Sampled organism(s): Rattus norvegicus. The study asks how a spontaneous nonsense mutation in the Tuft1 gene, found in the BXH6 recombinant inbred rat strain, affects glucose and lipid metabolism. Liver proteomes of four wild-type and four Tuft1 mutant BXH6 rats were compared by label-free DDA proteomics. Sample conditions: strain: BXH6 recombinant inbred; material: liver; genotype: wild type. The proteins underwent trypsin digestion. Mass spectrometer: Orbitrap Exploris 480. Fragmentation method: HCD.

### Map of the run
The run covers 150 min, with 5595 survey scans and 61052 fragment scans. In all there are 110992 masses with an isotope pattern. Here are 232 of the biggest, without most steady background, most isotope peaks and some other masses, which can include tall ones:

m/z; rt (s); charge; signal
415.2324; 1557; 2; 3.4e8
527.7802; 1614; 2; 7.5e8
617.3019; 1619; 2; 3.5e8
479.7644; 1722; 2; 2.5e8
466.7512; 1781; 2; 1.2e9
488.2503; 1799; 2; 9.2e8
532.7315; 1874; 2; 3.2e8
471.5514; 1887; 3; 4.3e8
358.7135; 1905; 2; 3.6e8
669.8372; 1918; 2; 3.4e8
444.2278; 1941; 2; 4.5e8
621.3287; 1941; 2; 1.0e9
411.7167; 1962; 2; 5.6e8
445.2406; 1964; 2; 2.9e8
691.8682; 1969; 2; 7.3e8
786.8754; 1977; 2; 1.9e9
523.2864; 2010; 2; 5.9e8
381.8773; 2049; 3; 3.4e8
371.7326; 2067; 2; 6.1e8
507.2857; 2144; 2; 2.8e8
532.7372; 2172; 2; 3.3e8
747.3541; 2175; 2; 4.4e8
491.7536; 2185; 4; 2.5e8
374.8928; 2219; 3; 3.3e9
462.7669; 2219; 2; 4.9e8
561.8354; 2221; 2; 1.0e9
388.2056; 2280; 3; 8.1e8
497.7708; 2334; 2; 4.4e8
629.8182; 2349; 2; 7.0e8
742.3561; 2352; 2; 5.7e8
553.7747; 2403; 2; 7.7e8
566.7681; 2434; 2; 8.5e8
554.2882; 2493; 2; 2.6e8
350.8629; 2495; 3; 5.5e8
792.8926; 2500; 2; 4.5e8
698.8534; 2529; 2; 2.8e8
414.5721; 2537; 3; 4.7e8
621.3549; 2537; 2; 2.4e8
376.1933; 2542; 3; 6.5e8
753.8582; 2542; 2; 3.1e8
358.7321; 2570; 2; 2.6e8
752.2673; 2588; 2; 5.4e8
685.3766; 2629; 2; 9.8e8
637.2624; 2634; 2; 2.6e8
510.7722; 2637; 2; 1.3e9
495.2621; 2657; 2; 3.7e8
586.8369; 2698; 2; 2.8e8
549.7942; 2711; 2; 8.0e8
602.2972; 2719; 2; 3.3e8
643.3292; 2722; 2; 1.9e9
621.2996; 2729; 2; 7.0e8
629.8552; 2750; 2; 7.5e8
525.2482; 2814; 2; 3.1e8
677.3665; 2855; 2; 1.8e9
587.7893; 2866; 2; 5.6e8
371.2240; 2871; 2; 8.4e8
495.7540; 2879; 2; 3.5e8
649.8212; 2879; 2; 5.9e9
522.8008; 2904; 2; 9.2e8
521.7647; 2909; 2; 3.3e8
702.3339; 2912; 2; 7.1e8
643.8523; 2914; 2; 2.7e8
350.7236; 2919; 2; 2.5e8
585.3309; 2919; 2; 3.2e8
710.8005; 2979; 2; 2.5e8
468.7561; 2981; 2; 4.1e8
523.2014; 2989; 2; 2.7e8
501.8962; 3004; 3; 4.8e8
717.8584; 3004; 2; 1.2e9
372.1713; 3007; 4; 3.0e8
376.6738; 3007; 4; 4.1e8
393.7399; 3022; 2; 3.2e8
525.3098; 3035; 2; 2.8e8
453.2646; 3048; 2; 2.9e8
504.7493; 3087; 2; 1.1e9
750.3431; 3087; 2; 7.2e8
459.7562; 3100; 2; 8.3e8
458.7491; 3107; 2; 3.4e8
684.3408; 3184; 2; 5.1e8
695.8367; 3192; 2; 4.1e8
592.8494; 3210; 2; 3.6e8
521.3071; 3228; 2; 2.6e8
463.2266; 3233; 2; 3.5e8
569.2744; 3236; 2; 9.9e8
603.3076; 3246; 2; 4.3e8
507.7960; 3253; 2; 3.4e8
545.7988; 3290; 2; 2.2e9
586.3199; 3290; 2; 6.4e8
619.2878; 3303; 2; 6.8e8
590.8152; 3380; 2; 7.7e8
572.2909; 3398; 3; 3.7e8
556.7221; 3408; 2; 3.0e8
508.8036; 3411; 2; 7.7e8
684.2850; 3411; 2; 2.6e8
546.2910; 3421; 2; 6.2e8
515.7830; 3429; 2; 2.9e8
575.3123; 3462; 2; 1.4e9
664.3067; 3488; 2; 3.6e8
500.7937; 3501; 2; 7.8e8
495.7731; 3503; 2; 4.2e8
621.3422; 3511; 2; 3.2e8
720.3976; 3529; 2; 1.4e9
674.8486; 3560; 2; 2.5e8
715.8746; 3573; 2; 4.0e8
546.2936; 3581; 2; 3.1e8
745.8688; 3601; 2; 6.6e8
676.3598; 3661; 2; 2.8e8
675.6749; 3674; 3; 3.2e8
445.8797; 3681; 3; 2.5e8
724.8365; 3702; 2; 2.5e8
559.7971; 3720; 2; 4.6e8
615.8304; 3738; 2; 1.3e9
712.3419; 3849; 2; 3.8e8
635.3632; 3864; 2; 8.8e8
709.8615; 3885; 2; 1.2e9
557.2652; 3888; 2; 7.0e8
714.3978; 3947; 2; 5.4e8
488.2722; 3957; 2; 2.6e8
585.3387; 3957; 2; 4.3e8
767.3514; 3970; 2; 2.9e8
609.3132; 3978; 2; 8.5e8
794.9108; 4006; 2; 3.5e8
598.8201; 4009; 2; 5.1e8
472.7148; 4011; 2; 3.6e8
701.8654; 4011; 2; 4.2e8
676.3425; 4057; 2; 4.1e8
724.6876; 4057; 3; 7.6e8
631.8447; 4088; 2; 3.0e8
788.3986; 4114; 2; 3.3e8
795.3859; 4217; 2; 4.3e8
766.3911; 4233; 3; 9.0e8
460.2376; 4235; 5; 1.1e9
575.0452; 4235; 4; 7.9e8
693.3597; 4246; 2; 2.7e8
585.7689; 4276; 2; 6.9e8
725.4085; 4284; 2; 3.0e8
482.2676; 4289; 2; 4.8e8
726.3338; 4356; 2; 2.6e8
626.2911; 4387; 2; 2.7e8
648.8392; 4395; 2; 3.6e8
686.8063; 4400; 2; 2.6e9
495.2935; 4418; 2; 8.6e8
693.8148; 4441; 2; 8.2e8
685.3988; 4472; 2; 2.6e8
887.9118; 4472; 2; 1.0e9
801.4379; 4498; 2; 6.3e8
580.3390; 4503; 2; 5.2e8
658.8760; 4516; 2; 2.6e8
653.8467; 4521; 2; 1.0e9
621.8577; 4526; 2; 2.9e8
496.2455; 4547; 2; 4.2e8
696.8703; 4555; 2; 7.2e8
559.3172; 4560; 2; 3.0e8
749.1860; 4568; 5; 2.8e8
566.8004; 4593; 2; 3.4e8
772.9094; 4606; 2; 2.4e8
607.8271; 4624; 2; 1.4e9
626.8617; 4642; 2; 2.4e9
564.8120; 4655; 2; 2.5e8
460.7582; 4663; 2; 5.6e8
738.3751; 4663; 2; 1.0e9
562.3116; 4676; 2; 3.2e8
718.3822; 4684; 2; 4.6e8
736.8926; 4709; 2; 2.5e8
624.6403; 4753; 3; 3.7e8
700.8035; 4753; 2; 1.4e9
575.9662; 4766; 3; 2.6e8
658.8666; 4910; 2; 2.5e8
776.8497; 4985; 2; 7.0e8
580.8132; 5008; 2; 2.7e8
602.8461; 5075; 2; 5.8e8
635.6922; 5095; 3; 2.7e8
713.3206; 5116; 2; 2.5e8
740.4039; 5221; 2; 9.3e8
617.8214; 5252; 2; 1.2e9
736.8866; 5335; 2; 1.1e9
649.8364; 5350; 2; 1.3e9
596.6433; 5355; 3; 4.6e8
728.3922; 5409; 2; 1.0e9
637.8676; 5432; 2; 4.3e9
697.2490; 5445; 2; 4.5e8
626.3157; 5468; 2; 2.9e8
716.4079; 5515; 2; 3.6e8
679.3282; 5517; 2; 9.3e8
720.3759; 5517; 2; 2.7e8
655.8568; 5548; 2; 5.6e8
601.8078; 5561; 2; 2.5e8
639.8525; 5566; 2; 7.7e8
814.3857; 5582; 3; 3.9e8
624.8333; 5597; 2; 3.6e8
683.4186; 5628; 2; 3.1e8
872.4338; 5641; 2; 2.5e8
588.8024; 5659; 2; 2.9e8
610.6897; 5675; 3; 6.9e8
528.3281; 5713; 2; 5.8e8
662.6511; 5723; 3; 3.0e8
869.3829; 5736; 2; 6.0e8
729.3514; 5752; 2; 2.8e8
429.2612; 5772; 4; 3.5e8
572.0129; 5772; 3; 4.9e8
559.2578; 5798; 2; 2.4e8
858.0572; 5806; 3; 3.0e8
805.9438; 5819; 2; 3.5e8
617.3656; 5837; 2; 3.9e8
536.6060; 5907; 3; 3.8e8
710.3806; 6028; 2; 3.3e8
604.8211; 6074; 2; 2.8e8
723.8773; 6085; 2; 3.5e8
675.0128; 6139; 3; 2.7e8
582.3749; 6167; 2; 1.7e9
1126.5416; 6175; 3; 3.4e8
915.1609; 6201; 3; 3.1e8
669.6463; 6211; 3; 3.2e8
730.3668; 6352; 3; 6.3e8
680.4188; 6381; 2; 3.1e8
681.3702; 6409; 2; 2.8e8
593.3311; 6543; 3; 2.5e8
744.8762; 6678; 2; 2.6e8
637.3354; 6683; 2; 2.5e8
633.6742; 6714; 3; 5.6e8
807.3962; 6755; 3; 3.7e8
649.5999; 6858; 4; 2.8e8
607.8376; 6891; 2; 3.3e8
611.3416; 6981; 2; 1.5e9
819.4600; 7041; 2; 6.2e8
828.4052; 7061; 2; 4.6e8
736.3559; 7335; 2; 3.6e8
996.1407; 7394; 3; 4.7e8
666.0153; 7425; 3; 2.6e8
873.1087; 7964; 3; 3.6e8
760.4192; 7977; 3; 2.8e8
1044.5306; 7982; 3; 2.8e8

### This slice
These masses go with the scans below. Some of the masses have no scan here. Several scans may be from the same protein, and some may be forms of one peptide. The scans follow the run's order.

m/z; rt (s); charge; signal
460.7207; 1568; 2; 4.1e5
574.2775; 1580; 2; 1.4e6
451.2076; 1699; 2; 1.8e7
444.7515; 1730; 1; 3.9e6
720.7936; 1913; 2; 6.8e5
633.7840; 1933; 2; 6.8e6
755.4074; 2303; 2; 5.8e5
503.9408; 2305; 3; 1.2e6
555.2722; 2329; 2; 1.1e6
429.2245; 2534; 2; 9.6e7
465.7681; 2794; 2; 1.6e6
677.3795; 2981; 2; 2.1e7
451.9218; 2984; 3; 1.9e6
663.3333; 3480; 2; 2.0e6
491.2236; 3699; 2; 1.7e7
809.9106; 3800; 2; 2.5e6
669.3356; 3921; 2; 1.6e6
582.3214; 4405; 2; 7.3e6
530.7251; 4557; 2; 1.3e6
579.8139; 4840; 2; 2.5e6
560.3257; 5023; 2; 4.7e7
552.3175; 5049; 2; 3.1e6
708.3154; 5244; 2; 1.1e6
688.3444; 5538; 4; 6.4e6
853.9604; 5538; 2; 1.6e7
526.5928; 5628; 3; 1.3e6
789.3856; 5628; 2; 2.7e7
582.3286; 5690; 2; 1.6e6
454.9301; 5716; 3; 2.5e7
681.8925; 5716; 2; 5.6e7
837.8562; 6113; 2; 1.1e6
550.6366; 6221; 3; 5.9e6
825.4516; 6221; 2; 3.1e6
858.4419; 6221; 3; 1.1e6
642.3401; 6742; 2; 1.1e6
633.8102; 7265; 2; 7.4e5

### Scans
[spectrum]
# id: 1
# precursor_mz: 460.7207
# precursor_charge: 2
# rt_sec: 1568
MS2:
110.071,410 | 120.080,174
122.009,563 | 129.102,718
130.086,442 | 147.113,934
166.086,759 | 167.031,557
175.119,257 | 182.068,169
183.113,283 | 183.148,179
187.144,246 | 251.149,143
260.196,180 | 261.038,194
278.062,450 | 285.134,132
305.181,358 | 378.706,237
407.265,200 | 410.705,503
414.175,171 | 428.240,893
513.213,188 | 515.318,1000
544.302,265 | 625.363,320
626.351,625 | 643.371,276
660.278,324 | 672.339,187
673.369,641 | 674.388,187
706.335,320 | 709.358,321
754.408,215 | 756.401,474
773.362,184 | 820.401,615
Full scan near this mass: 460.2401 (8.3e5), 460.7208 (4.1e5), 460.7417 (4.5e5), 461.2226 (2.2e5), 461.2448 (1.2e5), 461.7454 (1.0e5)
Fragment annotation: y1 +K at 147.11, y3 +GT at 305.18, y5 +PI at 515.32, y6 +Q at 643.37, b2 +C[Methylthio]Q at 278.06, y1-H2O at 129.10, y1-NH3 at 130.09, y6-H2O at 625.36, y6-NH3 at 626.35, y7-NH3 at 754.41, b2-NH3 at 261.04, a1 at 122.01
Peptide: C[Methylthio]QQPIGTK [secure, 99%]
Source protein: Four and a half LIM domains protein 2 (Fhl2, O35115)
Likely also present: VM[Oxidation]EHFIK/2 at m/z 460.24, with y2 at 260.20, y3 at 407.27, b4 at 513.21, b5 at 660.28, y5 at 673.37, b6 at 773.36, y6 at 820.40

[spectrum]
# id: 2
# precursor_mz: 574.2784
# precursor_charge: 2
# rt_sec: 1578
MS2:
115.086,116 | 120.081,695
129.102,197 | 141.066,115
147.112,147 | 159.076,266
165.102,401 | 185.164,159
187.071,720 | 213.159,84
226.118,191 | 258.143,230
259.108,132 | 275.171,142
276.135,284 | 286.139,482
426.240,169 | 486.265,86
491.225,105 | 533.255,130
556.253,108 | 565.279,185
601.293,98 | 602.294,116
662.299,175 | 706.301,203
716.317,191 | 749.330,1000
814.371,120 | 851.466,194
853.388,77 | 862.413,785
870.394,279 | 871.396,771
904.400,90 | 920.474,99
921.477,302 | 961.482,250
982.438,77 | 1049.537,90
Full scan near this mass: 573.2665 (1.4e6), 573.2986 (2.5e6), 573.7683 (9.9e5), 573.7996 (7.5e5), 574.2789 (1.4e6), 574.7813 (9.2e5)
Fragment annotation: y1 +K at 147.11, y2 +Q at 275.17, y4 +EE at 533.26, y5 +E at 662.30, y6 +S at 749.33, y7 +L at 862.41, y8 +V at 961.48, b2 +GE at 187.07, b3 +V at 286.14, y1-H2O at 129.10, a2 at 159.08, a3 at 258.14, VL-CO internal at 185.16, VL internal at 213.16
Peptide: GEVLSEEEQK [secure, 99%]
Source protein: Choline/ethanolamine kinase (Chkb, O54783)

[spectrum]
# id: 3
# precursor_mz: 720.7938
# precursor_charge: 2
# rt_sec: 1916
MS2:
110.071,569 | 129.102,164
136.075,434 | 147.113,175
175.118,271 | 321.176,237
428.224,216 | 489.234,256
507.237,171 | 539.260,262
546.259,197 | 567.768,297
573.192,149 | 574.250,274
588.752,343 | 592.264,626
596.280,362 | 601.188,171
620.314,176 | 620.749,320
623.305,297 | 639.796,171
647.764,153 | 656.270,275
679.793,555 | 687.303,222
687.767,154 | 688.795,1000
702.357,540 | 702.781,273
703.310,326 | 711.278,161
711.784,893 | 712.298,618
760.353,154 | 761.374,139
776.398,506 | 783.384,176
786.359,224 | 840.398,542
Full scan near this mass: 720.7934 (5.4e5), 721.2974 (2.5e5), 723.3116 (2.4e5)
Fragment annotation: y1 +R at 175.12, y4 +AM[Oxidation]N at 507.24, y5 +L at 620.31, y6 +Y at 783.38, y7 +G at 840.40, y8^2 +H at 489.23, y10^2 +GG at 546.26, y11^2 +C[Methylthio] at 620.75, y12^2 +A at 656.27, b6 at 601.19, y7-CH4SO at 776.40, y11-CH4SO^2 at 588.75, y12-NH3^2 at 647.76, a6 at 573.19, p-CH4SO^2 at 688.80, p-H2O^2 at 711.78, Imm-H at 110.07, Imm-Y at 136.08
Peptide: EAC[Methylthio]GGHGYLAM[Oxidation]NR [secure, 99%]
Source protein: a variant or close relative of Peroxisomal acyl-coenzyme A oxidase 3 (Acox3, Q63448)

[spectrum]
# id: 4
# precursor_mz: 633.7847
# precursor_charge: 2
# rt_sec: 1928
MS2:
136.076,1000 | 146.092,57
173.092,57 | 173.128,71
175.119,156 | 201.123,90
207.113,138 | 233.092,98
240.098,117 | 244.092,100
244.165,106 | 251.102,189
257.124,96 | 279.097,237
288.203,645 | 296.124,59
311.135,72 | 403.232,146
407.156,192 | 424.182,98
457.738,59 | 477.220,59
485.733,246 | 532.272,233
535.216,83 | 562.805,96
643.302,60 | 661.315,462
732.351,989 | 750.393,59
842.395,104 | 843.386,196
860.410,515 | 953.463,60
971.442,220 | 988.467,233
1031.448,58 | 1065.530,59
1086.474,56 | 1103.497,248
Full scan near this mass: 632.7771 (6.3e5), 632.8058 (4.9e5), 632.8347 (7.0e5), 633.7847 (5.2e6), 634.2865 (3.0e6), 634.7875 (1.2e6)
Fragment annotation: y1 +R at 175.12, y2 +L at 288.20, y3 +D at 403.23, y4 +E at 532.27, y5 +E at 661.32, y6 +A at 732.35, y7 +Q at 860.41, y8 +Q at 988.47, y9 +D at 1103.50, b2 +YD at 279.10, b3 +Q at 407.16, b4 +Q at 535.22, y5-H2O at 643.30, y7-H2O at 842.40, y7-NH3 at 843.39, y8-NH3 at 971.44, y8-H2O^2 at 485.73, y9-NH3 at 1086.47, a2 at 251.10, DQ internal at 244.09, QQ internal at 257.12, Imm-Y at 136.08
Peptide: YDQQAEEDLR [secure, 99%]
Source protein: Calponin-3 (Cnn3, P37397)

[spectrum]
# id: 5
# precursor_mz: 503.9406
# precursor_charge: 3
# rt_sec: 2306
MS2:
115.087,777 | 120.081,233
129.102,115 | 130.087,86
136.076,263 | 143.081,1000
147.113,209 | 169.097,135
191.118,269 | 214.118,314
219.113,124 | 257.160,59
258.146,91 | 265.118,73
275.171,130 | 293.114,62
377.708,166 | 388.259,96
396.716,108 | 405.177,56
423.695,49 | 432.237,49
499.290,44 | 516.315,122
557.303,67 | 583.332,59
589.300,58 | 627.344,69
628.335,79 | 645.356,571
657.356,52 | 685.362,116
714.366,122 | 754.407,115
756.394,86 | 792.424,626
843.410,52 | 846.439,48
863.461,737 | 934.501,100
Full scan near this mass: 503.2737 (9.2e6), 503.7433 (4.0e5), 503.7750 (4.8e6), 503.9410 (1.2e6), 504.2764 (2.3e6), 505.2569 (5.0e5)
Fragment annotation: y1 +K at 147.11, y6 at 657.36, y7 +P at 754.41, y7^2 at 377.71, b5 at 557.30, b6 +A at 628.34, b7 +G at 685.36, b8 +A at 756.39, y1-H2O at 129.10, y1-NH3 at 130.09, b12-H2O^2 at 589.30
Peptide: RSEALAGAPLDNAPK [probable, 90%]
Source protein: Large ribosomal subunit protein bL12m (Mrpl12, D3ZXF9)

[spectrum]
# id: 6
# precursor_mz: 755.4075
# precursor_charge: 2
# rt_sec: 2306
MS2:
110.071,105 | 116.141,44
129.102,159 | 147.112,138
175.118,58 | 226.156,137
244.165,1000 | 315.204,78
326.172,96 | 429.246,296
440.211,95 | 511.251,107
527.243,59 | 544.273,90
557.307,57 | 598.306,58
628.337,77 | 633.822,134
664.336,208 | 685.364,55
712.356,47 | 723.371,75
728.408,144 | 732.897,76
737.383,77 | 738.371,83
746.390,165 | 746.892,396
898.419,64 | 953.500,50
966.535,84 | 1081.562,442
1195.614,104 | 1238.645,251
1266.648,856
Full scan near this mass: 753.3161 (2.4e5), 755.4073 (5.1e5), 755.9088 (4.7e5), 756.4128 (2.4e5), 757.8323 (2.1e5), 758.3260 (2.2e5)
The same neutral mass as scan 5, in a different charge state and at about the same time. Shared peaks include that scan's b5, b6, b7 and y1.
Fragment annotation: y1 +K at 147.11, y2 +P at 244.17, y3 +A at 315.20, y4 +N at 429.25, y5 +D at 544.27, y10 at 953.50, b5 at 557.31, b6 +A at 628.34, b7 +G at 685.36, b10 +APL at 966.54, b11 +D at 1081.56, b12 +N at 1195.61, b12^2 at 598.31, b13 +A at 1266.65, b13^2 at 633.82, y1-H2O at 129.10, y2-H2O at 226.16, y5-NH3 at 527.24, y7-NH3 at 737.38, a13 at 1238.65, p-H2O^2 at 746.39, p-NH3^2 at 746.89, PLD internal at 326.17, PLDN internal at 440.21, PLDNA internal at 511.25
Peptide: RSEALAGAPLDNAPK [probable, 95%]
Source protein: Large ribosomal subunit protein bL12m (Mrpl12, D3ZXF9)

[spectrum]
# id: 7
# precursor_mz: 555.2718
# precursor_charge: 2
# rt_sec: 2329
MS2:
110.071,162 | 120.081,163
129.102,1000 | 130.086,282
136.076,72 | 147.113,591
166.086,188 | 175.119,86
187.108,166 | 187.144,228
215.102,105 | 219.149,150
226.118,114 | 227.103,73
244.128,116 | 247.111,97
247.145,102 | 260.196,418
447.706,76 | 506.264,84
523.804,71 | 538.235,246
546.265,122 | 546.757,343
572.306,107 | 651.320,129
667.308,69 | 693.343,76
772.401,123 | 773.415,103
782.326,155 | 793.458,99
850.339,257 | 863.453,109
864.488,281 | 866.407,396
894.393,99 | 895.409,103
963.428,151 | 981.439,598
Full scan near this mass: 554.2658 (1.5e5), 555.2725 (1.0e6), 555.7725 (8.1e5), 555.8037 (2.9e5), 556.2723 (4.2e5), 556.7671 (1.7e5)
Fragment annotation: y1 +K at 147.11, y2 +L at 260.20, y4 +C[Methylthio]E at 538.24, y5 +I at 651.32, y7 +SQ at 866.41, y8 +D at 981.44, b2 +KD at 244.13, b5 +SQI at 572.31, b7 +C[Methylthio]E at 850.34, b8 +L at 963.43, y1-H2O at 129.10, y1-NH3 at 130.09, b2-H2O at 226.12, b2-NH3 at 227.10, p-H2O^2 at 546.27, p-NH3^2 at 546.76
Peptide: KDSQIC[Methylthio]ELK [secure, 99%]
Source protein: Mesencephalic astrocyte-derived neurotrophic factor (Manf, P0C5H9)

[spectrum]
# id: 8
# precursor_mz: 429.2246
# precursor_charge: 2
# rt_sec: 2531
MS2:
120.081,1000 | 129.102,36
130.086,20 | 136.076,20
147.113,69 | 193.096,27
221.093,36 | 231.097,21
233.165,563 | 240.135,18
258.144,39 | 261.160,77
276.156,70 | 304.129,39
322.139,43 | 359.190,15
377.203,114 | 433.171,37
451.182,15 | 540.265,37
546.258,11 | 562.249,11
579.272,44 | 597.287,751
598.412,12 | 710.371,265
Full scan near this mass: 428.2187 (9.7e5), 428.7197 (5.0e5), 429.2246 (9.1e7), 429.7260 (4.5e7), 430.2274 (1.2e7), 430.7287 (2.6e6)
Fragment annotation: y1 +K at 147.11, y2 +E at 276.16, y3 +T at 377.20, y4 +Y at 540.27, y5 +G at 597.29, y6 +L at 710.37, b2 +FL at 261.16, y1-H2O at 129.10, y1-NH3 at 130.09, y2-H2O at 258.14, y3-H2O at 359.19, y5-H2O at 579.27, a2 at 233.17, GY-CO internal at 193.10, GY internal at 221.09, TE internal at 231.10, GYT-H2O internal at 304.13, GYT internal at 322.14, GYTE internal at 451.18, Imm-F at 120.08, Imm-Y at 136.08
Peptide: FLGYTEK [secure, 99%]
Source protein: Epoxide hydrolase 1 (Ephx1, P07687)

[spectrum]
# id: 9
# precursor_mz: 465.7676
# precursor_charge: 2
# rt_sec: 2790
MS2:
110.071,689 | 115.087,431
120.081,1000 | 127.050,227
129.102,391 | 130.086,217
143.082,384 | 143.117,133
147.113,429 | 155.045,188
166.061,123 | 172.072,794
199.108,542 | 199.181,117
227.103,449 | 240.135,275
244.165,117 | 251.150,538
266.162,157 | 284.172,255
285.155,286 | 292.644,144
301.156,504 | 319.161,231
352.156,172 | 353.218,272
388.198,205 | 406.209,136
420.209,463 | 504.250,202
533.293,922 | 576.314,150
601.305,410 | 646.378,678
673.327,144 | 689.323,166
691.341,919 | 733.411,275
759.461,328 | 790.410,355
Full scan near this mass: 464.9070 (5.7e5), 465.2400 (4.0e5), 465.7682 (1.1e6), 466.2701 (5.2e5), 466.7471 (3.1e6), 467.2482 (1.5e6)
Fragment annotation: y1 +K at 147.11, y3 +GD at 319.16, y4 +T at 420.21, y5 +L at 533.29, y6 +L at 646.38, y7 +L at 759.46, b2 +GN at 172.07, b3 +L at 285.16, y1-H2O at 129.10, y1-NH3 at 130.09, b2-NH3 at 155.05
Peptide: GNLLLTGDK [secure, 99%]
Source protein: E3 ubiquitin-protein ligase UBR4 (Ubr4, Q2TL32)

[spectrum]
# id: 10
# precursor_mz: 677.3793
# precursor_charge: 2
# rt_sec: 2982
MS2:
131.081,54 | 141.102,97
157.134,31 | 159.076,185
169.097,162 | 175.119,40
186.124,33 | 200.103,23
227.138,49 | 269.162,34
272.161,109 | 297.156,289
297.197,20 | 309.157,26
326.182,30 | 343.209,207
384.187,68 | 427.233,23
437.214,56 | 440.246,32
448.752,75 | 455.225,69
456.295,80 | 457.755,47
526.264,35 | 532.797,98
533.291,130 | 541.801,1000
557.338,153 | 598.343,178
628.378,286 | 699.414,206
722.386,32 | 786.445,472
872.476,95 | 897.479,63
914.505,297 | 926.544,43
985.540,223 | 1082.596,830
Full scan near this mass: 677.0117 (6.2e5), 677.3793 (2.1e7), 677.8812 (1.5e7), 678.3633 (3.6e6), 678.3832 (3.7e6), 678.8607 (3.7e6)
Fragment annotation: y1 +R at 175.12, y3 +PA at 343.21, y4 +L at 456.30, y5 +T at 557.34, y6 +A at 628.38, y7 +A at 699.41, y8 +S at 786.45, y9 +Q at 914.51, y9^2 at 457.76, y10 +A at 985.54, y11 +P at 1082.60, y11^2 at 541.80, y12^2 +L at 598.34, b2 +SA at 159.08, b3 +L at 272.16, b5 +PA at 440.25, y3-NH3 at 326.18, y9-NH3 at 897.48, y9-H2O^2 at 448.75, y11-H2O^2 at 532.80, y11-NH3^2 at 533.29, a2 at 131.08, PA-CO internal at 141.10, PA internal at 169.10, AQ internal at 200.10, PAQ internal at 297.16, PAQS internal at 384.19, PAQSA internal at 455.23, PAQSAA internal at 526.26
Peptide: SALPAQSAATLPAR [secure, 99%]
Source protein: Spectrin beta chain (Sptbn1, A6JQC5)

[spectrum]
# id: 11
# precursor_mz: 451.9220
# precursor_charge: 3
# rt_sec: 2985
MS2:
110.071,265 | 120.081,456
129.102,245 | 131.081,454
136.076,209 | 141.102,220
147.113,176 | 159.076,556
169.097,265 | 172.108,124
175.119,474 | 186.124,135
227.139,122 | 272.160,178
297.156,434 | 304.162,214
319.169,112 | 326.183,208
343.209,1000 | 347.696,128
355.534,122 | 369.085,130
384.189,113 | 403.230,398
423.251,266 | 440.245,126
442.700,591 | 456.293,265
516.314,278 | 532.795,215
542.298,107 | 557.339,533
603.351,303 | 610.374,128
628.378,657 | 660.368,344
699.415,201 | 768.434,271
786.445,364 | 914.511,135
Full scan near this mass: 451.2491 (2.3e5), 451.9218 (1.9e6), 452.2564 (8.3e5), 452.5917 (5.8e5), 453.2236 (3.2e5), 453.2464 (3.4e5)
The same neutral mass as scan 10, in a different charge state and at about the same time. Shared peaks include scan 10's y1, y3, y4, y5, y6, y7, y8 and y9.
Fragment annotation: y1 +R at 175.12, y3 +PA at 343.21, y3^2 at 172.11, y4 +L at 456.29, y5 +T at 557.34, y6 +A at 628.38, y7 +A at 699.42, y8 +S at 786.45, y9 +Q at 914.51, b2 +SA at 159.08, b3 +L at 272.16, y3-NH3 at 326.18, y8-H2O at 768.43, y11-H2O^2 at 532.80, a2 at 131.08, PA-CO internal at 141.10, PA internal at 169.10, PAQ internal at 297.16, PAQS internal at 384.19
Peptide: SALPAQSAATLPAR [secure, 99%]
Source protein: Spectrin beta chain (Sptbn1, A6JQC5)

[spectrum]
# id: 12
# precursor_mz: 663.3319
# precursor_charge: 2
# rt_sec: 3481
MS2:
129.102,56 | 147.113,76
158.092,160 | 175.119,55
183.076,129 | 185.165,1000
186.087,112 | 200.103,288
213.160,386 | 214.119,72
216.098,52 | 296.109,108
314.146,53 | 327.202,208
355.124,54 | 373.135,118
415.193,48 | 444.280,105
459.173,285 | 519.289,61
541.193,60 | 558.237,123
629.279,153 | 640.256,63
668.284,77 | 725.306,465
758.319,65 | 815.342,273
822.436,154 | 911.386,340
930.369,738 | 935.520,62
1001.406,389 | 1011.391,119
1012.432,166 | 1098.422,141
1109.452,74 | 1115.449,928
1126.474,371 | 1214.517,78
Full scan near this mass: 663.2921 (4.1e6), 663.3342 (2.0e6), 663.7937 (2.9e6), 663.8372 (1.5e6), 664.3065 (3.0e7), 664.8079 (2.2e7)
Fragment annotation: y1 +K at 147.11, y4 +PSL at 444.28, y7 +NYT at 822.44, y8 +I at 935.52, y1-H2O at 129.10, b4-H2O at 373.14
Peptide: DSSTINYTPSLK [probable, 90%]
Source protein: Ig-like domain-containing protein (A0ABK0M4I6)
Likely also present: AQNTWGC[Methylthio]GSSLR/2 at m/z 663.29, with y1 at 175.12, b2 at 200.10, b3 at 314.15, b4 at 415.19, y5 at 519.29, y6 at 668.28, y7 at 725.31, y8 at 911.39, y9 at 1012.43, y10 at 1126.47

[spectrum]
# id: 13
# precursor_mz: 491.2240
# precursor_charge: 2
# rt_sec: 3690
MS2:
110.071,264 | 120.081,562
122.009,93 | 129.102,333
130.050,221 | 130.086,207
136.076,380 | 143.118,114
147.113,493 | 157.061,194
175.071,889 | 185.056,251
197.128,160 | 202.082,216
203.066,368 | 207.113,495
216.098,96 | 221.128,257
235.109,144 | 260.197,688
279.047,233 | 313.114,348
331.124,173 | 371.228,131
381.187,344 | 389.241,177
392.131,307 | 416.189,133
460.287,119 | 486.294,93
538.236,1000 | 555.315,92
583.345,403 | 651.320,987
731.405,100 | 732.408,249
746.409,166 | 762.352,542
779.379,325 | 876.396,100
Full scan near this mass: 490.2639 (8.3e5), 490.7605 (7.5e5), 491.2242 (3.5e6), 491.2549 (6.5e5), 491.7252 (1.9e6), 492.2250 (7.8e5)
Against scan 7, this peptide measures about 128.10 Da lighter. Recurring here: that scan's y1, y2, y4 and y5.
Fragment annotation: y1 +K at 147.11, y2 +L at 260.20, y3 +E at 389.24, y4 +C[Methylthio] at 538.24, y5 +I at 651.32, y6 +Q at 779.38, b2 +DS at 203.07, b3 +Q at 331.12, y1-H2O at 129.10, y1-NH3 at 130.09, y3-H2O at 371.23, y6-NH3 at 762.35, y6-H2O^2 at 381.19, b2-H2O at 185.06, b3-H2O at 313.11, a2 at 175.07, SQ internal at 216.10, C[Methylthio]E internal at 279.05, IC[Methylthio]E internal at 392.13
Peptide: DSQIC[Methylthio]ELK [secure, 99%]
Source protein: Mesencephalic astrocyte-derived neurotrophic factor (Manf, P0C5H9) (or a close relative)

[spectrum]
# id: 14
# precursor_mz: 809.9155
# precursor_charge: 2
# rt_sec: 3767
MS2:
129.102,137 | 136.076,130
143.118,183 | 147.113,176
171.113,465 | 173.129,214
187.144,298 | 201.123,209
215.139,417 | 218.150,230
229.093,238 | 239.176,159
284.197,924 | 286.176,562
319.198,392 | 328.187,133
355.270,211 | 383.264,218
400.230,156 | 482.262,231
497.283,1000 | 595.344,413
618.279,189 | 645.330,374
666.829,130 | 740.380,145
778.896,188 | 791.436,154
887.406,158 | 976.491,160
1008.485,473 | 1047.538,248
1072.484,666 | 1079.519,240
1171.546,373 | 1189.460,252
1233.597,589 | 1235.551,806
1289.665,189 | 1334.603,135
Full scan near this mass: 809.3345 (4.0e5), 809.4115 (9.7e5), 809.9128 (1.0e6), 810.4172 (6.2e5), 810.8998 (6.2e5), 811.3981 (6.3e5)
Fragment annotation: y1 +K at 147.11, y10 at 1008.49, y11 +A at 1079.52, y13 +PI at 1289.67, y13^2 at 645.33, b2 +SL at 201.12, y1-H2O at 129.10, y6-H2O at 618.28, a2 at 173.13
Peptide: SLEPIASATLESGSEK [probable, 90%]
Source protein: Conserved oligomeric Golgi complex subunit 8 (Cog8, A6IYY8)
Likely also present: VALVYGQM[Oxidation]NEPPGAR/2 at m/z 809.41, with b2 at 171.11, b3 at 284.20, b4 at 383.26, y4 at 400.23, y5 at 497.28, y8 at 887.41, y10 at 1072.48, y11 at 1235.55

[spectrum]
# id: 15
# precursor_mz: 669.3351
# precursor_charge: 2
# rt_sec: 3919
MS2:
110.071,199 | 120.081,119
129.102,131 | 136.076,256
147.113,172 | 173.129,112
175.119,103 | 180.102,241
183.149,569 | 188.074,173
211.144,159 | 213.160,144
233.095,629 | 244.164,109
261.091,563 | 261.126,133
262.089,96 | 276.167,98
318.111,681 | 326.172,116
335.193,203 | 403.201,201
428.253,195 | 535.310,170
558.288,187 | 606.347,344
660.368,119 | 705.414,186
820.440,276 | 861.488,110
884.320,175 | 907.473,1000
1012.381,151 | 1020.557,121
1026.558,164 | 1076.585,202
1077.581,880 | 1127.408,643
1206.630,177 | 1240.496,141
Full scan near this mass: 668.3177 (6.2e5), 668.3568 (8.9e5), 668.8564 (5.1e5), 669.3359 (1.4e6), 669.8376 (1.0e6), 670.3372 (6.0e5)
Fragment annotation: y1 +K at 147.11, y3 +ST at 335.19, y5 +SI at 535.31, y6 +A at 606.35, y7 +V at 705.41, y8 +D at 820.44, y9 +S at 907.47, y10 +L at 1020.56, y11 +G at 1077.58, y12 +E at 1206.63, b2 +ME at 261.09, b3 +G at 318.11, y1-H2O at 129.10, a2 at 233.10
Peptide: MEGLSDVASISTK [secure, 99%]
Source protein: StAR-related lipid transfer protein 4 (Stard4, D3Z9I9)

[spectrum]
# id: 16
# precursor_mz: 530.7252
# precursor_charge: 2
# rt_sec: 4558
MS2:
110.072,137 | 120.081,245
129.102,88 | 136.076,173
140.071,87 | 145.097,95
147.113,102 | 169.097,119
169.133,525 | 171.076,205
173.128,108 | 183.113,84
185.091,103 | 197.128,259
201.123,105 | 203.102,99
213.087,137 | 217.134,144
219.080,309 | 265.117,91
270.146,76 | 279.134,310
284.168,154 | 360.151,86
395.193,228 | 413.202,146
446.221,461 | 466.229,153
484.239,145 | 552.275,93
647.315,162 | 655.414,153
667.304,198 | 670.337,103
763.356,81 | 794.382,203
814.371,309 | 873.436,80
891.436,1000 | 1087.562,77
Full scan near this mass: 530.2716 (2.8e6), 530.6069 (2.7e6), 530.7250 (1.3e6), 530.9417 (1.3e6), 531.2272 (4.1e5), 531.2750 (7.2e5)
Fragment annotation: y4 at 552.28, y5 +D at 667.30, y6 +F at 814.37, a2 at 219.08, Imm-F at 120.08, Imm-Y at 136.08
Peptide: DMFDDYVR [probable, 90%]
Source protein: Carbohydrate-responsive element-binding protein (Mlxipl, Q8VIP2)
Likely also present: ETVTAPVPFDFTHK/3 at m/z 530.27, with y1 at 147.11, y5 at 647.32, y6 at 794.38, y7 at 891.44, y9 at 1087.56

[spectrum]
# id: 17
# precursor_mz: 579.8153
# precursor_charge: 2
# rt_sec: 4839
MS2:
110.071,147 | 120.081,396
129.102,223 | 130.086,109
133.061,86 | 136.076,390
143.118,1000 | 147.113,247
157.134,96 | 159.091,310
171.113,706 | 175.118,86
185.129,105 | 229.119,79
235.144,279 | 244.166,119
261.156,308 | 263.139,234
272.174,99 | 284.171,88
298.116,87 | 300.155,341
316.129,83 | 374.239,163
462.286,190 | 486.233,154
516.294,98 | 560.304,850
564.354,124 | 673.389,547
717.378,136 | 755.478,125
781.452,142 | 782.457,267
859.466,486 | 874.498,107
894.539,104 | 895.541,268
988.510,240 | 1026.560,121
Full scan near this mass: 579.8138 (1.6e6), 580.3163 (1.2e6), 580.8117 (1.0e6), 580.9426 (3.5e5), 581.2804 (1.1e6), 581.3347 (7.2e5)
Fragment annotation: y1 +K at 147.11, y2 +N at 261.16, y3 +I at 374.24, y5 +GE at 560.30, y6 +I at 673.39, y7 +W at 859.47, y8 +E at 988.51, b2 +GL at 171.11, b3 +E at 300.16, b4 +W at 486.23, y1-H2O at 129.10, y1-NH3 at 130.09, a2 at 143.12, EW-H2O internal at 298.12, EW internal at 316.13, Imm-W at 159.09
Peptide: GLEWIGEINK [secure, 99%]
Source protein: Ig-like domain-containing protein (A0ABK0M4I6)

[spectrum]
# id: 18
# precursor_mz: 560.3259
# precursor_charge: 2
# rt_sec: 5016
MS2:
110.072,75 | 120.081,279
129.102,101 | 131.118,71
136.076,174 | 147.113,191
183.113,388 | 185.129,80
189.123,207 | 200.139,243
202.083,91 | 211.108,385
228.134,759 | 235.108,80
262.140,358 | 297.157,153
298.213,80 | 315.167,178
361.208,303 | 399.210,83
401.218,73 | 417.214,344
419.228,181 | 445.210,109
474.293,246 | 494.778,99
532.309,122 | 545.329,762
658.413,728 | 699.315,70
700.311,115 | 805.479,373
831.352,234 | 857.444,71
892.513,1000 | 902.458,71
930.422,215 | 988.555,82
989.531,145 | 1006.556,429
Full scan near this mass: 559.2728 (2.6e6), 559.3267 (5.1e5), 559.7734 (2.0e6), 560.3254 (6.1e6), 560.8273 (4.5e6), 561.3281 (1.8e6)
Fragment annotation: y1 +K at 147.11, y2 +D at 262.14, y3 +V at 361.21, y4 +L at 474.29, y5 +A at 545.33, y6 +I at 658.41, y7 +F at 805.48, y8 +S at 892.51, y9 +N at 1006.56, b2 +LN at 228.13, b3 +S at 315.17, y1-H2O at 129.10, y9-H2O at 988.56, y9-NH3 at 989.53, y9-H2O^2 at 494.78, b2-NH3 at 211.11, b3-H2O at 297.16, b4-NH3 at 445.21, a2 at 200.14, IA internal at 185.13, NS internal at 202.08, SF internal at 235.11, IAL internal at 298.21, SFIA internal at 419.23, Imm-F at 120.08
Peptide: LNSFIALVDK [secure, 99%]
Source protein: Cytochrome P450 2D26 (Cyp2d26, P10634)

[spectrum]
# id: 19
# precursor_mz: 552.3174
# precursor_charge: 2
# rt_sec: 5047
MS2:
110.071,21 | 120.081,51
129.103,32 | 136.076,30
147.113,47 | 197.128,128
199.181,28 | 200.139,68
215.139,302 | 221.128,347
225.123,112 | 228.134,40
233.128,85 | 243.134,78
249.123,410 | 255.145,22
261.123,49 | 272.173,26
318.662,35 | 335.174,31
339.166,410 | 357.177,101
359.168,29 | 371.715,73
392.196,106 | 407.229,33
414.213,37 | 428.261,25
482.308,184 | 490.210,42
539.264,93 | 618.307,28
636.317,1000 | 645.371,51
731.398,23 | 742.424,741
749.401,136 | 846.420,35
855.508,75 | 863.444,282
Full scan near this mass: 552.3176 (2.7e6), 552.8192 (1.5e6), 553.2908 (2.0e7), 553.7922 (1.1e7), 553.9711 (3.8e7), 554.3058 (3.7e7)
Fragment annotation: y2 +PR at 272.17, y4 +PL at 482.31, y5 +Y at 645.37, y6 +P at 742.42, y6^2 at 371.72, y7 +I at 855.51, y7^2 at 428.26, b2 +TF at 249.12, y2-NH3 at 255.15, a2 at 221.13, Imm-F at 120.08, Imm-Y at 136.08
Peptide: TFIPYPLPR [secure, 99%]
Source protein: NADH dehydrogenase [ubiquinone] 1 alpha subcomplex subunit 9, mitochondrial (Ndufa9, Q5BK63)
Likely also present: ELNLPFGGMK/2 at m/z 553.29, with y1 at 147.11, b2 at 243.13, y3 at 335.17, b3 at 357.18, y4 at 392.20, y5 at 539.26, y6 at 636.32, y7 at 749.40, y8 at 863.44

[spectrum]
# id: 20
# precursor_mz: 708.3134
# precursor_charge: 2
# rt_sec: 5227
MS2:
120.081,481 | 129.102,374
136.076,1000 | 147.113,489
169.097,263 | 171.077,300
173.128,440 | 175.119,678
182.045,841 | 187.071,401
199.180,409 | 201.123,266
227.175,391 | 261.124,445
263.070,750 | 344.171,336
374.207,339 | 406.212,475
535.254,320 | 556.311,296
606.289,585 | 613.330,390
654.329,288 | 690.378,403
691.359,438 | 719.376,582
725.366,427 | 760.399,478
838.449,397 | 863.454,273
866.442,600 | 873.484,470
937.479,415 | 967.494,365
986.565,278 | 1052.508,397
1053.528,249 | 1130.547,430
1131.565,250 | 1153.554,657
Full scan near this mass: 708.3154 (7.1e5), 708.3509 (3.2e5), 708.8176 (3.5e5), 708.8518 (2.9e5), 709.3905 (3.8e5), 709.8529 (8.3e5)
Fragment annotation: y1 +K at 147.11, y3 +MQ at 406.21, y4 +E at 535.25, y5 +A at 606.29, y6 +L at 719.38, y7 +F at 866.44, y8 +A at 937.48, y9 +D at 1052.51, y10 +T at 1153.55, b2 +DM[Oxidation] at 263.07, y1-H2O at 129.10, Imm-F at 120.08
Peptide: DM[Oxidation]TDAFLAEMQK [secure, 99%]
Source protein: Cytochrome P450 2D26 (Cyp2d26, P10634)

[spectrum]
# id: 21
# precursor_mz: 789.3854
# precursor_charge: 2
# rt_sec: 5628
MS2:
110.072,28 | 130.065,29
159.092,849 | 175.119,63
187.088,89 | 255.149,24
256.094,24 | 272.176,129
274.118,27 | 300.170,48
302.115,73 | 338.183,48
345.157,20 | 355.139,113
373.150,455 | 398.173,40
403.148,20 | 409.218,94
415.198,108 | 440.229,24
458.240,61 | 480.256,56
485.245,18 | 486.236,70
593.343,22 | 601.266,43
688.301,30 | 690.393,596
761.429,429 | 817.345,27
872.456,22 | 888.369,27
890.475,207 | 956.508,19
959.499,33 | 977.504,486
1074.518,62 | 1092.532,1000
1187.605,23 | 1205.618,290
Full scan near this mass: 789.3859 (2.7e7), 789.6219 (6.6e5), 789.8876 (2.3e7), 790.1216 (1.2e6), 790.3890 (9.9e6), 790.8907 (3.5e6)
Fragment annotation: y1 +R at 175.12, y2 +Y at 338.18, y3 +A at 409.22, y4 +A at 480.26, y5 +L at 593.34, y6 +P at 690.39, y7 +A at 761.43, y8 +E at 890.48, y9 +S at 977.50, y10 +D at 1092.53, y11 +L at 1205.62, b3 +ADW at 373.15, b4 +L at 486.24, b5 +D at 601.27, b6 +S at 688.30, b7 +E at 817.35, b8 +A at 888.37, y8-H2O at 872.46, y9-H2O at 959.50, y10-H2O at 1074.52, y11-H2O at 1187.61, b3-H2O at 355.14, a3 at 345.16, a4 at 458.24, WL-CO internal at 272.18, DW-CO internal at 274.12, WL internal at 300.17, DW internal at 302.12, DSEA internal at 403.15, DWL internal at 415.20, Imm-W at 159.09
Peptide: ADWLDSEAPLAAYR [secure, 99%]
Source protein: Peroxisomal acyl-coenzyme A oxidase 3 (Acox3, Q63448)

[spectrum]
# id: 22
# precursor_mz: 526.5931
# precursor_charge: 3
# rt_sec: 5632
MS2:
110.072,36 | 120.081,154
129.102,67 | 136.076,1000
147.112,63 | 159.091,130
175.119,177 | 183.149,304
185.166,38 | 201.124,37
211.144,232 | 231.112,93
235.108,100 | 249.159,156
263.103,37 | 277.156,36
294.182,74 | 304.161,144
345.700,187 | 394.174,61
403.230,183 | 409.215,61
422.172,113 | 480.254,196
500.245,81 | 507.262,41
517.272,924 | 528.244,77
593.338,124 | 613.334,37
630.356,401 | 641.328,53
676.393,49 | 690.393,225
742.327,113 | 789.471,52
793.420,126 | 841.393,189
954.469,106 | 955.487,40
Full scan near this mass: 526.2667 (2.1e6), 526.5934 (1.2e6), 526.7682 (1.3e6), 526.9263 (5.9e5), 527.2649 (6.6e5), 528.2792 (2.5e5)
Same neutral mass as scan 21, at another charge and at about the same time. The peaks in common include scan 21's y1, y3, y4, y5 and y6.
Fragment annotation: y1 +R at 175.12, y3 +AY at 409.22, y4 +A at 480.25, y5 +L at 593.34, y6 +P at 690.39, y6^2 at 345.70, Imm-Y at 136.08, Imm-W at 159.09
Peptide: ADWLDSEAPLAAYR [probable, 90%]
Source protein: Peroxisomal acyl-coenzyme A oxidase 3 (Acox3, Q63448)

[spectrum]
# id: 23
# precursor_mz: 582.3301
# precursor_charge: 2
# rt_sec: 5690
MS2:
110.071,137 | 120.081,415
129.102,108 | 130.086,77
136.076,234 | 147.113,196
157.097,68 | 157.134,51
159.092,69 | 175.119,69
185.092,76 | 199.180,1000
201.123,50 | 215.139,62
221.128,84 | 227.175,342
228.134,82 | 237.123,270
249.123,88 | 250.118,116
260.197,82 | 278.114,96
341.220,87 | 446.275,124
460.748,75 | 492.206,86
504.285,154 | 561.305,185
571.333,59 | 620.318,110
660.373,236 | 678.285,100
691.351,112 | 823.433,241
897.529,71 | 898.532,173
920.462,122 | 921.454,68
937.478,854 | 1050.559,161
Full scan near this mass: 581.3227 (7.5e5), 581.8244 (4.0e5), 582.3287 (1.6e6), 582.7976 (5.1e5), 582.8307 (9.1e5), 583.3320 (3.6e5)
Fragment annotation: y1 +K at 147.11, y2 +I at 260.20, y3 +W at 446.28, y4 +D at 561.31, y5 +V at 660.37, y6 +Y at 823.43, y7 +N at 937.48, y8 +L at 1050.56, b2 +LL at 227.18, b3 +N at 341.22, b4 +Y at 504.29, y1-H2O at 129.10, y1-NH3 at 130.09, y7-NH3 at 920.46, a2 at 199.18, LN internal at 228.13, NY-CO internal at 250.12, NY internal at 278.11, NYVD internal at 492.21, Imm-Y at 136.08, Imm-W at 159.09
Peptide: LLNYVDWIK [secure, 99%]
Source protein: Complement C1r subcomponent (C1r, B5DEH7)

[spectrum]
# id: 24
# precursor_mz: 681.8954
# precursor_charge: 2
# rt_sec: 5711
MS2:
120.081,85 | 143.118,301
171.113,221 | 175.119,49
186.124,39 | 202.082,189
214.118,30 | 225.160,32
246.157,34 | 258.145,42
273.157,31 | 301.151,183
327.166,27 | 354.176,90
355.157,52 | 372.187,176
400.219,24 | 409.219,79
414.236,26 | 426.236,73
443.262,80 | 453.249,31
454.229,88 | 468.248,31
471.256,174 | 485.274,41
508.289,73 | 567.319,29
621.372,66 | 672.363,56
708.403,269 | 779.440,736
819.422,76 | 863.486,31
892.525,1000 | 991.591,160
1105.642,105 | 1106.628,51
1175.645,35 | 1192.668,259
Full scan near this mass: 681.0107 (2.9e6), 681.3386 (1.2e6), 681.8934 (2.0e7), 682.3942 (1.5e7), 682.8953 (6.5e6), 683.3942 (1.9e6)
Fragment annotation: y1 +R at 175.12, y2 +A at 246.16, y3 +Y at 409.22, y4 +V at 508.29, y5 +L at 621.37, y6 +S at 708.40, y7 +A at 779.44, y8 +I at 892.53, y9 +V at 991.59, y10 +N at 1105.64, y11 +S at 1192.67, b2 +AV at 171.11, b3 +S at 258.15, b4 +N at 372.19, b5 +V at 471.26, y11-NH3 at 1175.65, b4-H2O at 354.18, b4-NH3 at 355.16, b5-H2O at 453.25, b5-NH3 at 454.23, b6-NH3 at 567.32, a2 at 143.12, a5 at 443.26, NV-CO internal at 186.12, SN internal at 202.08, NV internal at 214.12, VSN internal at 301.15, VSNV internal at 400.22, SNVI internal at 414.24
Peptide: AVSNVIASLVYAR [secure, 99%]
Source protein: Cytochrome P450 2D26 (Cyp2d26, P10634)

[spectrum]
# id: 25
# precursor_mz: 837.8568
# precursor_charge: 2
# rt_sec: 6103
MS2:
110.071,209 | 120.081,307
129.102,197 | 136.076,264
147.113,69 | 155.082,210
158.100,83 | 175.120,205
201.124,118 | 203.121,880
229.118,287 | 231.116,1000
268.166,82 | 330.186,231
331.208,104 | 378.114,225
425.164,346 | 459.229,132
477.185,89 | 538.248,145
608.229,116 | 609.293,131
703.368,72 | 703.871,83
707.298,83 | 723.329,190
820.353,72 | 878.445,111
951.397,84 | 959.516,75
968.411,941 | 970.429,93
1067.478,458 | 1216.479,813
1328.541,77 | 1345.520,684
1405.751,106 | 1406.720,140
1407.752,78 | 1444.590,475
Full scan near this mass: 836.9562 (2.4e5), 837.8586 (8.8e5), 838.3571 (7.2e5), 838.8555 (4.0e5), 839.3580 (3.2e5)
Fragment annotation: y1 +R at 175.12, y3 +C[Methylthio]T at 425.16, y4 +I at 538.25, y5 +A at 609.29, y6 +N at 723.33, y8 +MN at 968.41, y9 +V at 1067.48, y10 +C[Methylthio] at 1216.48, y11 +E at 1345.52, y12 +V at 1444.59, b2 +MV at 231.12, b3 +V at 330.19, b4 +E at 459.23, b5 +C[Methylthio] at 608.23, b6 +V at 707.30, y7-NH3 at 820.35, y8-NH3 at 951.40, a2 at 203.12, VE-CO internal at 201.12, VE internal at 229.12, VEC[Methylthio] internal at 378.11, VVEC[Methylthio] internal at 477.19
Peptide: MVVEC[Methylthio]VMNNAIC[Methylthio]TR [secure, 99%]
Source protein: Fatty acid-binding protein 5 (Fabp5, P55053)

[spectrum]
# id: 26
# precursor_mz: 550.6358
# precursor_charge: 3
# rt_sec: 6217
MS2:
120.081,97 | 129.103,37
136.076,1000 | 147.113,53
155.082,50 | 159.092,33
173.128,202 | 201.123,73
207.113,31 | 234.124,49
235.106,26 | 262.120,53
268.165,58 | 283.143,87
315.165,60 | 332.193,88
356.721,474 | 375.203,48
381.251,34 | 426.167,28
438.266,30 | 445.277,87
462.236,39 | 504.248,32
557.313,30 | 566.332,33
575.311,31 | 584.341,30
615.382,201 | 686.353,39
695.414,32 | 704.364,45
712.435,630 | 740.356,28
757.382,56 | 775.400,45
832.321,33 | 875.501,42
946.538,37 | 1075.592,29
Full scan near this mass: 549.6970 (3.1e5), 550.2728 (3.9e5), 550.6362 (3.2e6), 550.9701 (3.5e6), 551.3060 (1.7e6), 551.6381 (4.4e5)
Fragment annotation: y1 +K at 147.11, y3 +GQ at 332.19, y4 +L at 445.28, y6 +GI at 615.38, y7 +P at 712.44, y7^2 at 356.72, y8 +Y at 875.50, y9 +A at 946.54, y10 +E at 1075.59, b2 +TV at 201.12, b3 +N at 315.17, b4 +F at 462.24, b5 +L at 575.31, b6 +E at 704.36, b7 +A at 775.40, y1-H2O at 129.10, y7-NH3 at 695.41, b5-H2O at 557.31, b6-H2O at 686.35, b7-H2O at 757.38, a2 at 173.13, PG internal at 155.08, AY-CO internal at 207.11, NF-CO internal at 234.12, AY internal at 235.11, NF internal at 262.12, PGI internal at 268.17, NFL internal at 375.20, PGIL internal at 381.25, NFLE internal at 504.25, PGILGQ internal at 566.33, Imm-F at 120.08, Imm-Y at 136.08
Peptide: TVNFLEAYPGILGQK [secure, 99%]
Source protein: Peroxisomal acyl-coenzyme A oxidase 3 (Acox3, Q63448)

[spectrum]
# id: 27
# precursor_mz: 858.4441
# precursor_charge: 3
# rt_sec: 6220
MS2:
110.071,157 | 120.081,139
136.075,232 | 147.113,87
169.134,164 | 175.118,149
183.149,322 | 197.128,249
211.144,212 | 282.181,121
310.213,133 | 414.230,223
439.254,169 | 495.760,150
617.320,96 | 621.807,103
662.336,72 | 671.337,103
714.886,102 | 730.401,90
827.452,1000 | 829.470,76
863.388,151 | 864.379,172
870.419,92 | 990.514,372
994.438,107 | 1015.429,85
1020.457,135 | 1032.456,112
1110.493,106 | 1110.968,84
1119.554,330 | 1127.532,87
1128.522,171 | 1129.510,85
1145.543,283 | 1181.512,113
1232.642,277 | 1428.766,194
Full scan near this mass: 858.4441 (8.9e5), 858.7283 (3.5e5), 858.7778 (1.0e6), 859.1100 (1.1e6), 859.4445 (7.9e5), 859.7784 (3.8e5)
Fragment annotation: y1 +R at 175.12, y4 +QQW at 617.32, y5 +L at 730.40, y6 +P at 827.45, y6^2 at 414.23, y7 +Y at 990.51, y7^2 at 495.76, y8 +E at 1119.55, y9 +L at 1232.64, y11 +PV at 1428.77, y11^2 at 714.89, b9 at 1032.46, b10 +I at 1145.54, b11^2 +P at 621.81, b12^2 +V at 671.34, b9-NH3 at 1015.43, b10-H2O at 1127.53, b10-NH3 at 1128.52, b12-H2O^2 at 662.34, PV-CO internal at 169.13, IP-CO internal at 183.15, PV internal at 197.13, IP internal at 211.14, IPV internal at 310.21, EIPV internal at 439.25, Imm-F at 120.08, Imm-Y at 136.08
Peptide: QFGPTDKEEIPVLEYPLQQWR [secure, 99%]
Source protein: Peroxisomal acyl-coenzyme A oxidase 3 (Acox3, Q63448)

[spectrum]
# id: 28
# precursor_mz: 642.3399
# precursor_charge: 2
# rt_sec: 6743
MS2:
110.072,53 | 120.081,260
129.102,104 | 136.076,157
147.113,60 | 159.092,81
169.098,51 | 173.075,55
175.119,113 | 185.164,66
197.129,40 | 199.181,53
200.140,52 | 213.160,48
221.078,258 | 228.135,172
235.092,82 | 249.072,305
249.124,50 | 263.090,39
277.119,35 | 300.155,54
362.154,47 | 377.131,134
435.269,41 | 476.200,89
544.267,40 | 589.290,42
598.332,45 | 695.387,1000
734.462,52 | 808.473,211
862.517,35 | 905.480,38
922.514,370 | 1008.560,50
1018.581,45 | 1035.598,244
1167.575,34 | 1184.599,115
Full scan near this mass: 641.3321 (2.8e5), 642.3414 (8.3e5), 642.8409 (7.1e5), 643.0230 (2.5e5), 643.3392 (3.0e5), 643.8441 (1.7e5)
Fragment annotation: y1 +R at 175.12, y3 +FL at 435.27, y4 +Y at 598.33, y5 +P at 695.39, y6 +L at 808.47, y7 +N at 922.51, y8 +L at 1035.60, y9 +C[Methylthio] at 1184.60, b2 +VC[Methylthio] at 249.07, b3 +L at 362.15, b4 +N at 476.20, b5 +L at 589.29, y7-NH3 at 905.48, y8-NH3 at 1018.58, y9-NH3 at 1167.58, a2 at 221.08, LN-CO internal at 200.14, LN internal at 228.14, C[Methylthio]L-CO internal at 235.09, C[Methylthio]L internal at 263.09, C[Methylthio]LN internal at 377.13, Imm-F at 120.08, Imm-Y at 136.08
Peptide: VC[Methylthio]LNLPYFLR [secure, 99%]
Source protein: E3 ubiquitin-protein ligase UBR4 (Ubr4, Q2TL32)

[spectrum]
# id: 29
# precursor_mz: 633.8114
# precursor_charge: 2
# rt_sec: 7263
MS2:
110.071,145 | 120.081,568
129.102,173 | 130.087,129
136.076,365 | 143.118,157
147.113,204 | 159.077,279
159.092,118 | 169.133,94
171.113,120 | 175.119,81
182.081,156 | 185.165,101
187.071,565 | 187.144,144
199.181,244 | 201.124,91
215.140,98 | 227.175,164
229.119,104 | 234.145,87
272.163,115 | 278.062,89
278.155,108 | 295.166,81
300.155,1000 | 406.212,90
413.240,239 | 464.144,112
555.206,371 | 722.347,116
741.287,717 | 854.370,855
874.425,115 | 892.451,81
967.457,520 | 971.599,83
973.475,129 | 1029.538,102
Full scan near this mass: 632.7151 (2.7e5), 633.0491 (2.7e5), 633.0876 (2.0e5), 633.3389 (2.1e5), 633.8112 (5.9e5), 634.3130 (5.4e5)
Fragment annotation: y1 +K at 147.11, y2 +M at 278.16, y3 +Q at 406.21, y4 +C[Methylthio] at 555.21, y5 +W at 741.29, y6 +L at 854.37, y7 +L at 967.46, b2 +DA at 187.07, b3 +L at 300.16, b4 +L at 413.24, y1-H2O at 129.10, y1-NH3 at 130.09, a2 at 159.08, a3 at 272.16, LL-CO internal at 199.18, LL internal at 227.18, C[Methylthio]Q internal at 278.06, WC[Methylthio]Q internal at 464.14, Imm-W at 159.09
Peptide: DALLLWC[Methylthio]QMK [secure, 99%]
Source protein: Spectrin beta chain (Sptbn1, A6JQC5)

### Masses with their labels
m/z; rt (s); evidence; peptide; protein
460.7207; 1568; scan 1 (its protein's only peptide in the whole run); C[Methylthio]QQPIGTK; Fhl2 (rests on one peptide)
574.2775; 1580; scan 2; GEVLSEEEQK; Chkb
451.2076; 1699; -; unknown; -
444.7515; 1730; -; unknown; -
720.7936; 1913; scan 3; EAC[Methylthio]GGHGYLAM[Oxidation]NR; a variant or close relative of Acox3
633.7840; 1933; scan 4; YDQQAEEDLR; Cnn3
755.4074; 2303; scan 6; RSEALAGAPLDNAPK; Mrpl12
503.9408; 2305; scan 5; RSEALAGAPLDNAPK; Mrpl12
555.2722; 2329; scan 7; KDSQIC[Methylthio]ELK; Manf
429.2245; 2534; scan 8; FLGYTEK; Ephx1
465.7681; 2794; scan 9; GNLLLTGDK; Ubr4
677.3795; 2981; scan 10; SALPAQSAATLPAR; Sptbn1
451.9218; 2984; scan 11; SALPAQSAATLPAR; Sptbn1
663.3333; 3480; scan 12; DSSTINYTPSLK; Ig-like domain-containing protein (A0ABK0M4I6)
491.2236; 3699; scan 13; DSQIC[Methylthio]ELK; Manf (or a close relative)
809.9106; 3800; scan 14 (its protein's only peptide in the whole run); SLEPIASATLESGSEK; Cog8 (rests on one peptide)
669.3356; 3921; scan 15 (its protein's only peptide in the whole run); MEGLSDVASISTK; Stard4 (rests on one peptide)
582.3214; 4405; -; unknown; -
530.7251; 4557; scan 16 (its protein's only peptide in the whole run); DMFDDYVR; Mlxipl (rests on one peptide)
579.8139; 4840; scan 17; GLEWIGEINK; Ig-like domain-containing protein (A0ABK0M4I6)
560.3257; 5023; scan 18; LNSFIALVDK; Cyp2d26
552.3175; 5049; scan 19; TFIPYPLPR; Ndufa9
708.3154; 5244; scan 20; DM[Oxidation]TDAFLAEMQK; Cyp2d26
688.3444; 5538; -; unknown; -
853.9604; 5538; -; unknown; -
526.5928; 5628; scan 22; ADWLDSEAPLAAYR; Acox3
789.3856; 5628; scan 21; ADWLDSEAPLAAYR; Acox3
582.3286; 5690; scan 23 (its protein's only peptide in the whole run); LLNYVDWIK; C1r (rests on one peptide)
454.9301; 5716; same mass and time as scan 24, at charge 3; AVSNVIASLVYAR; Cyp2d26
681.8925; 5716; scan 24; AVSNVIASLVYAR; Cyp2d26
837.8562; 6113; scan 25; MVVEC[Methylthio]VMNNAIC[Methylthio]TR; Fabp5
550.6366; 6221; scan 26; TVNFLEAYPGILGQK; Acox3
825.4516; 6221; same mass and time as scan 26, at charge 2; TVNFLEAYPGILGQK; Acox3
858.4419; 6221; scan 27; QFGPTDKEEIPVLEYPLQQWR; Acox3
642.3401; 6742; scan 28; VC[Methylthio]LNLPYFLR; Ubr4
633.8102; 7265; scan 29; DALLLWC[Methylthio]QMK; Sptbn1

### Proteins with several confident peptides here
- Scans 3, 21, 22, 26 and 27: 4 peptides of Peroxisomal acyl-coenzyme A oxidase 3 (Acox3, Q63448) or of its close relatives.
- Scans 7 and 13: 2 peptides of Mesencephalic astrocyte-derived neurotrophic factor (Manf, P0C5H9). These scans cover residues 109-117 of its 179 residues. 1 of the peptides could also come from a close relative.
- Scans 9 and 28: 2 peptides of E3 ubiquitin-protein ligase UBR4 (Ubr4, Q2TL32). These scans cover residues 259-268 and 4594-4602 of its 5194 residues.
- Scans 10, 11 and 29: 2 peptides of Spectrin beta chain (Sptbn1, A6JQC5). These scans cover residues 177-186 and 2177-2190 of its 2363 residues.
- Scans 12 and 17: 2 peptides of Ig-like domain-containing protein (A0ABK0M4I6). These scans cover residues 44-65 of its 120 residues.
- Scans 18, 20 and 24: 3 peptides of Cytochrome P450 2D26 (Cyp2d26, P10634). These scans cover residues 184-196, 247-256 and 273-284 of its 500 residues.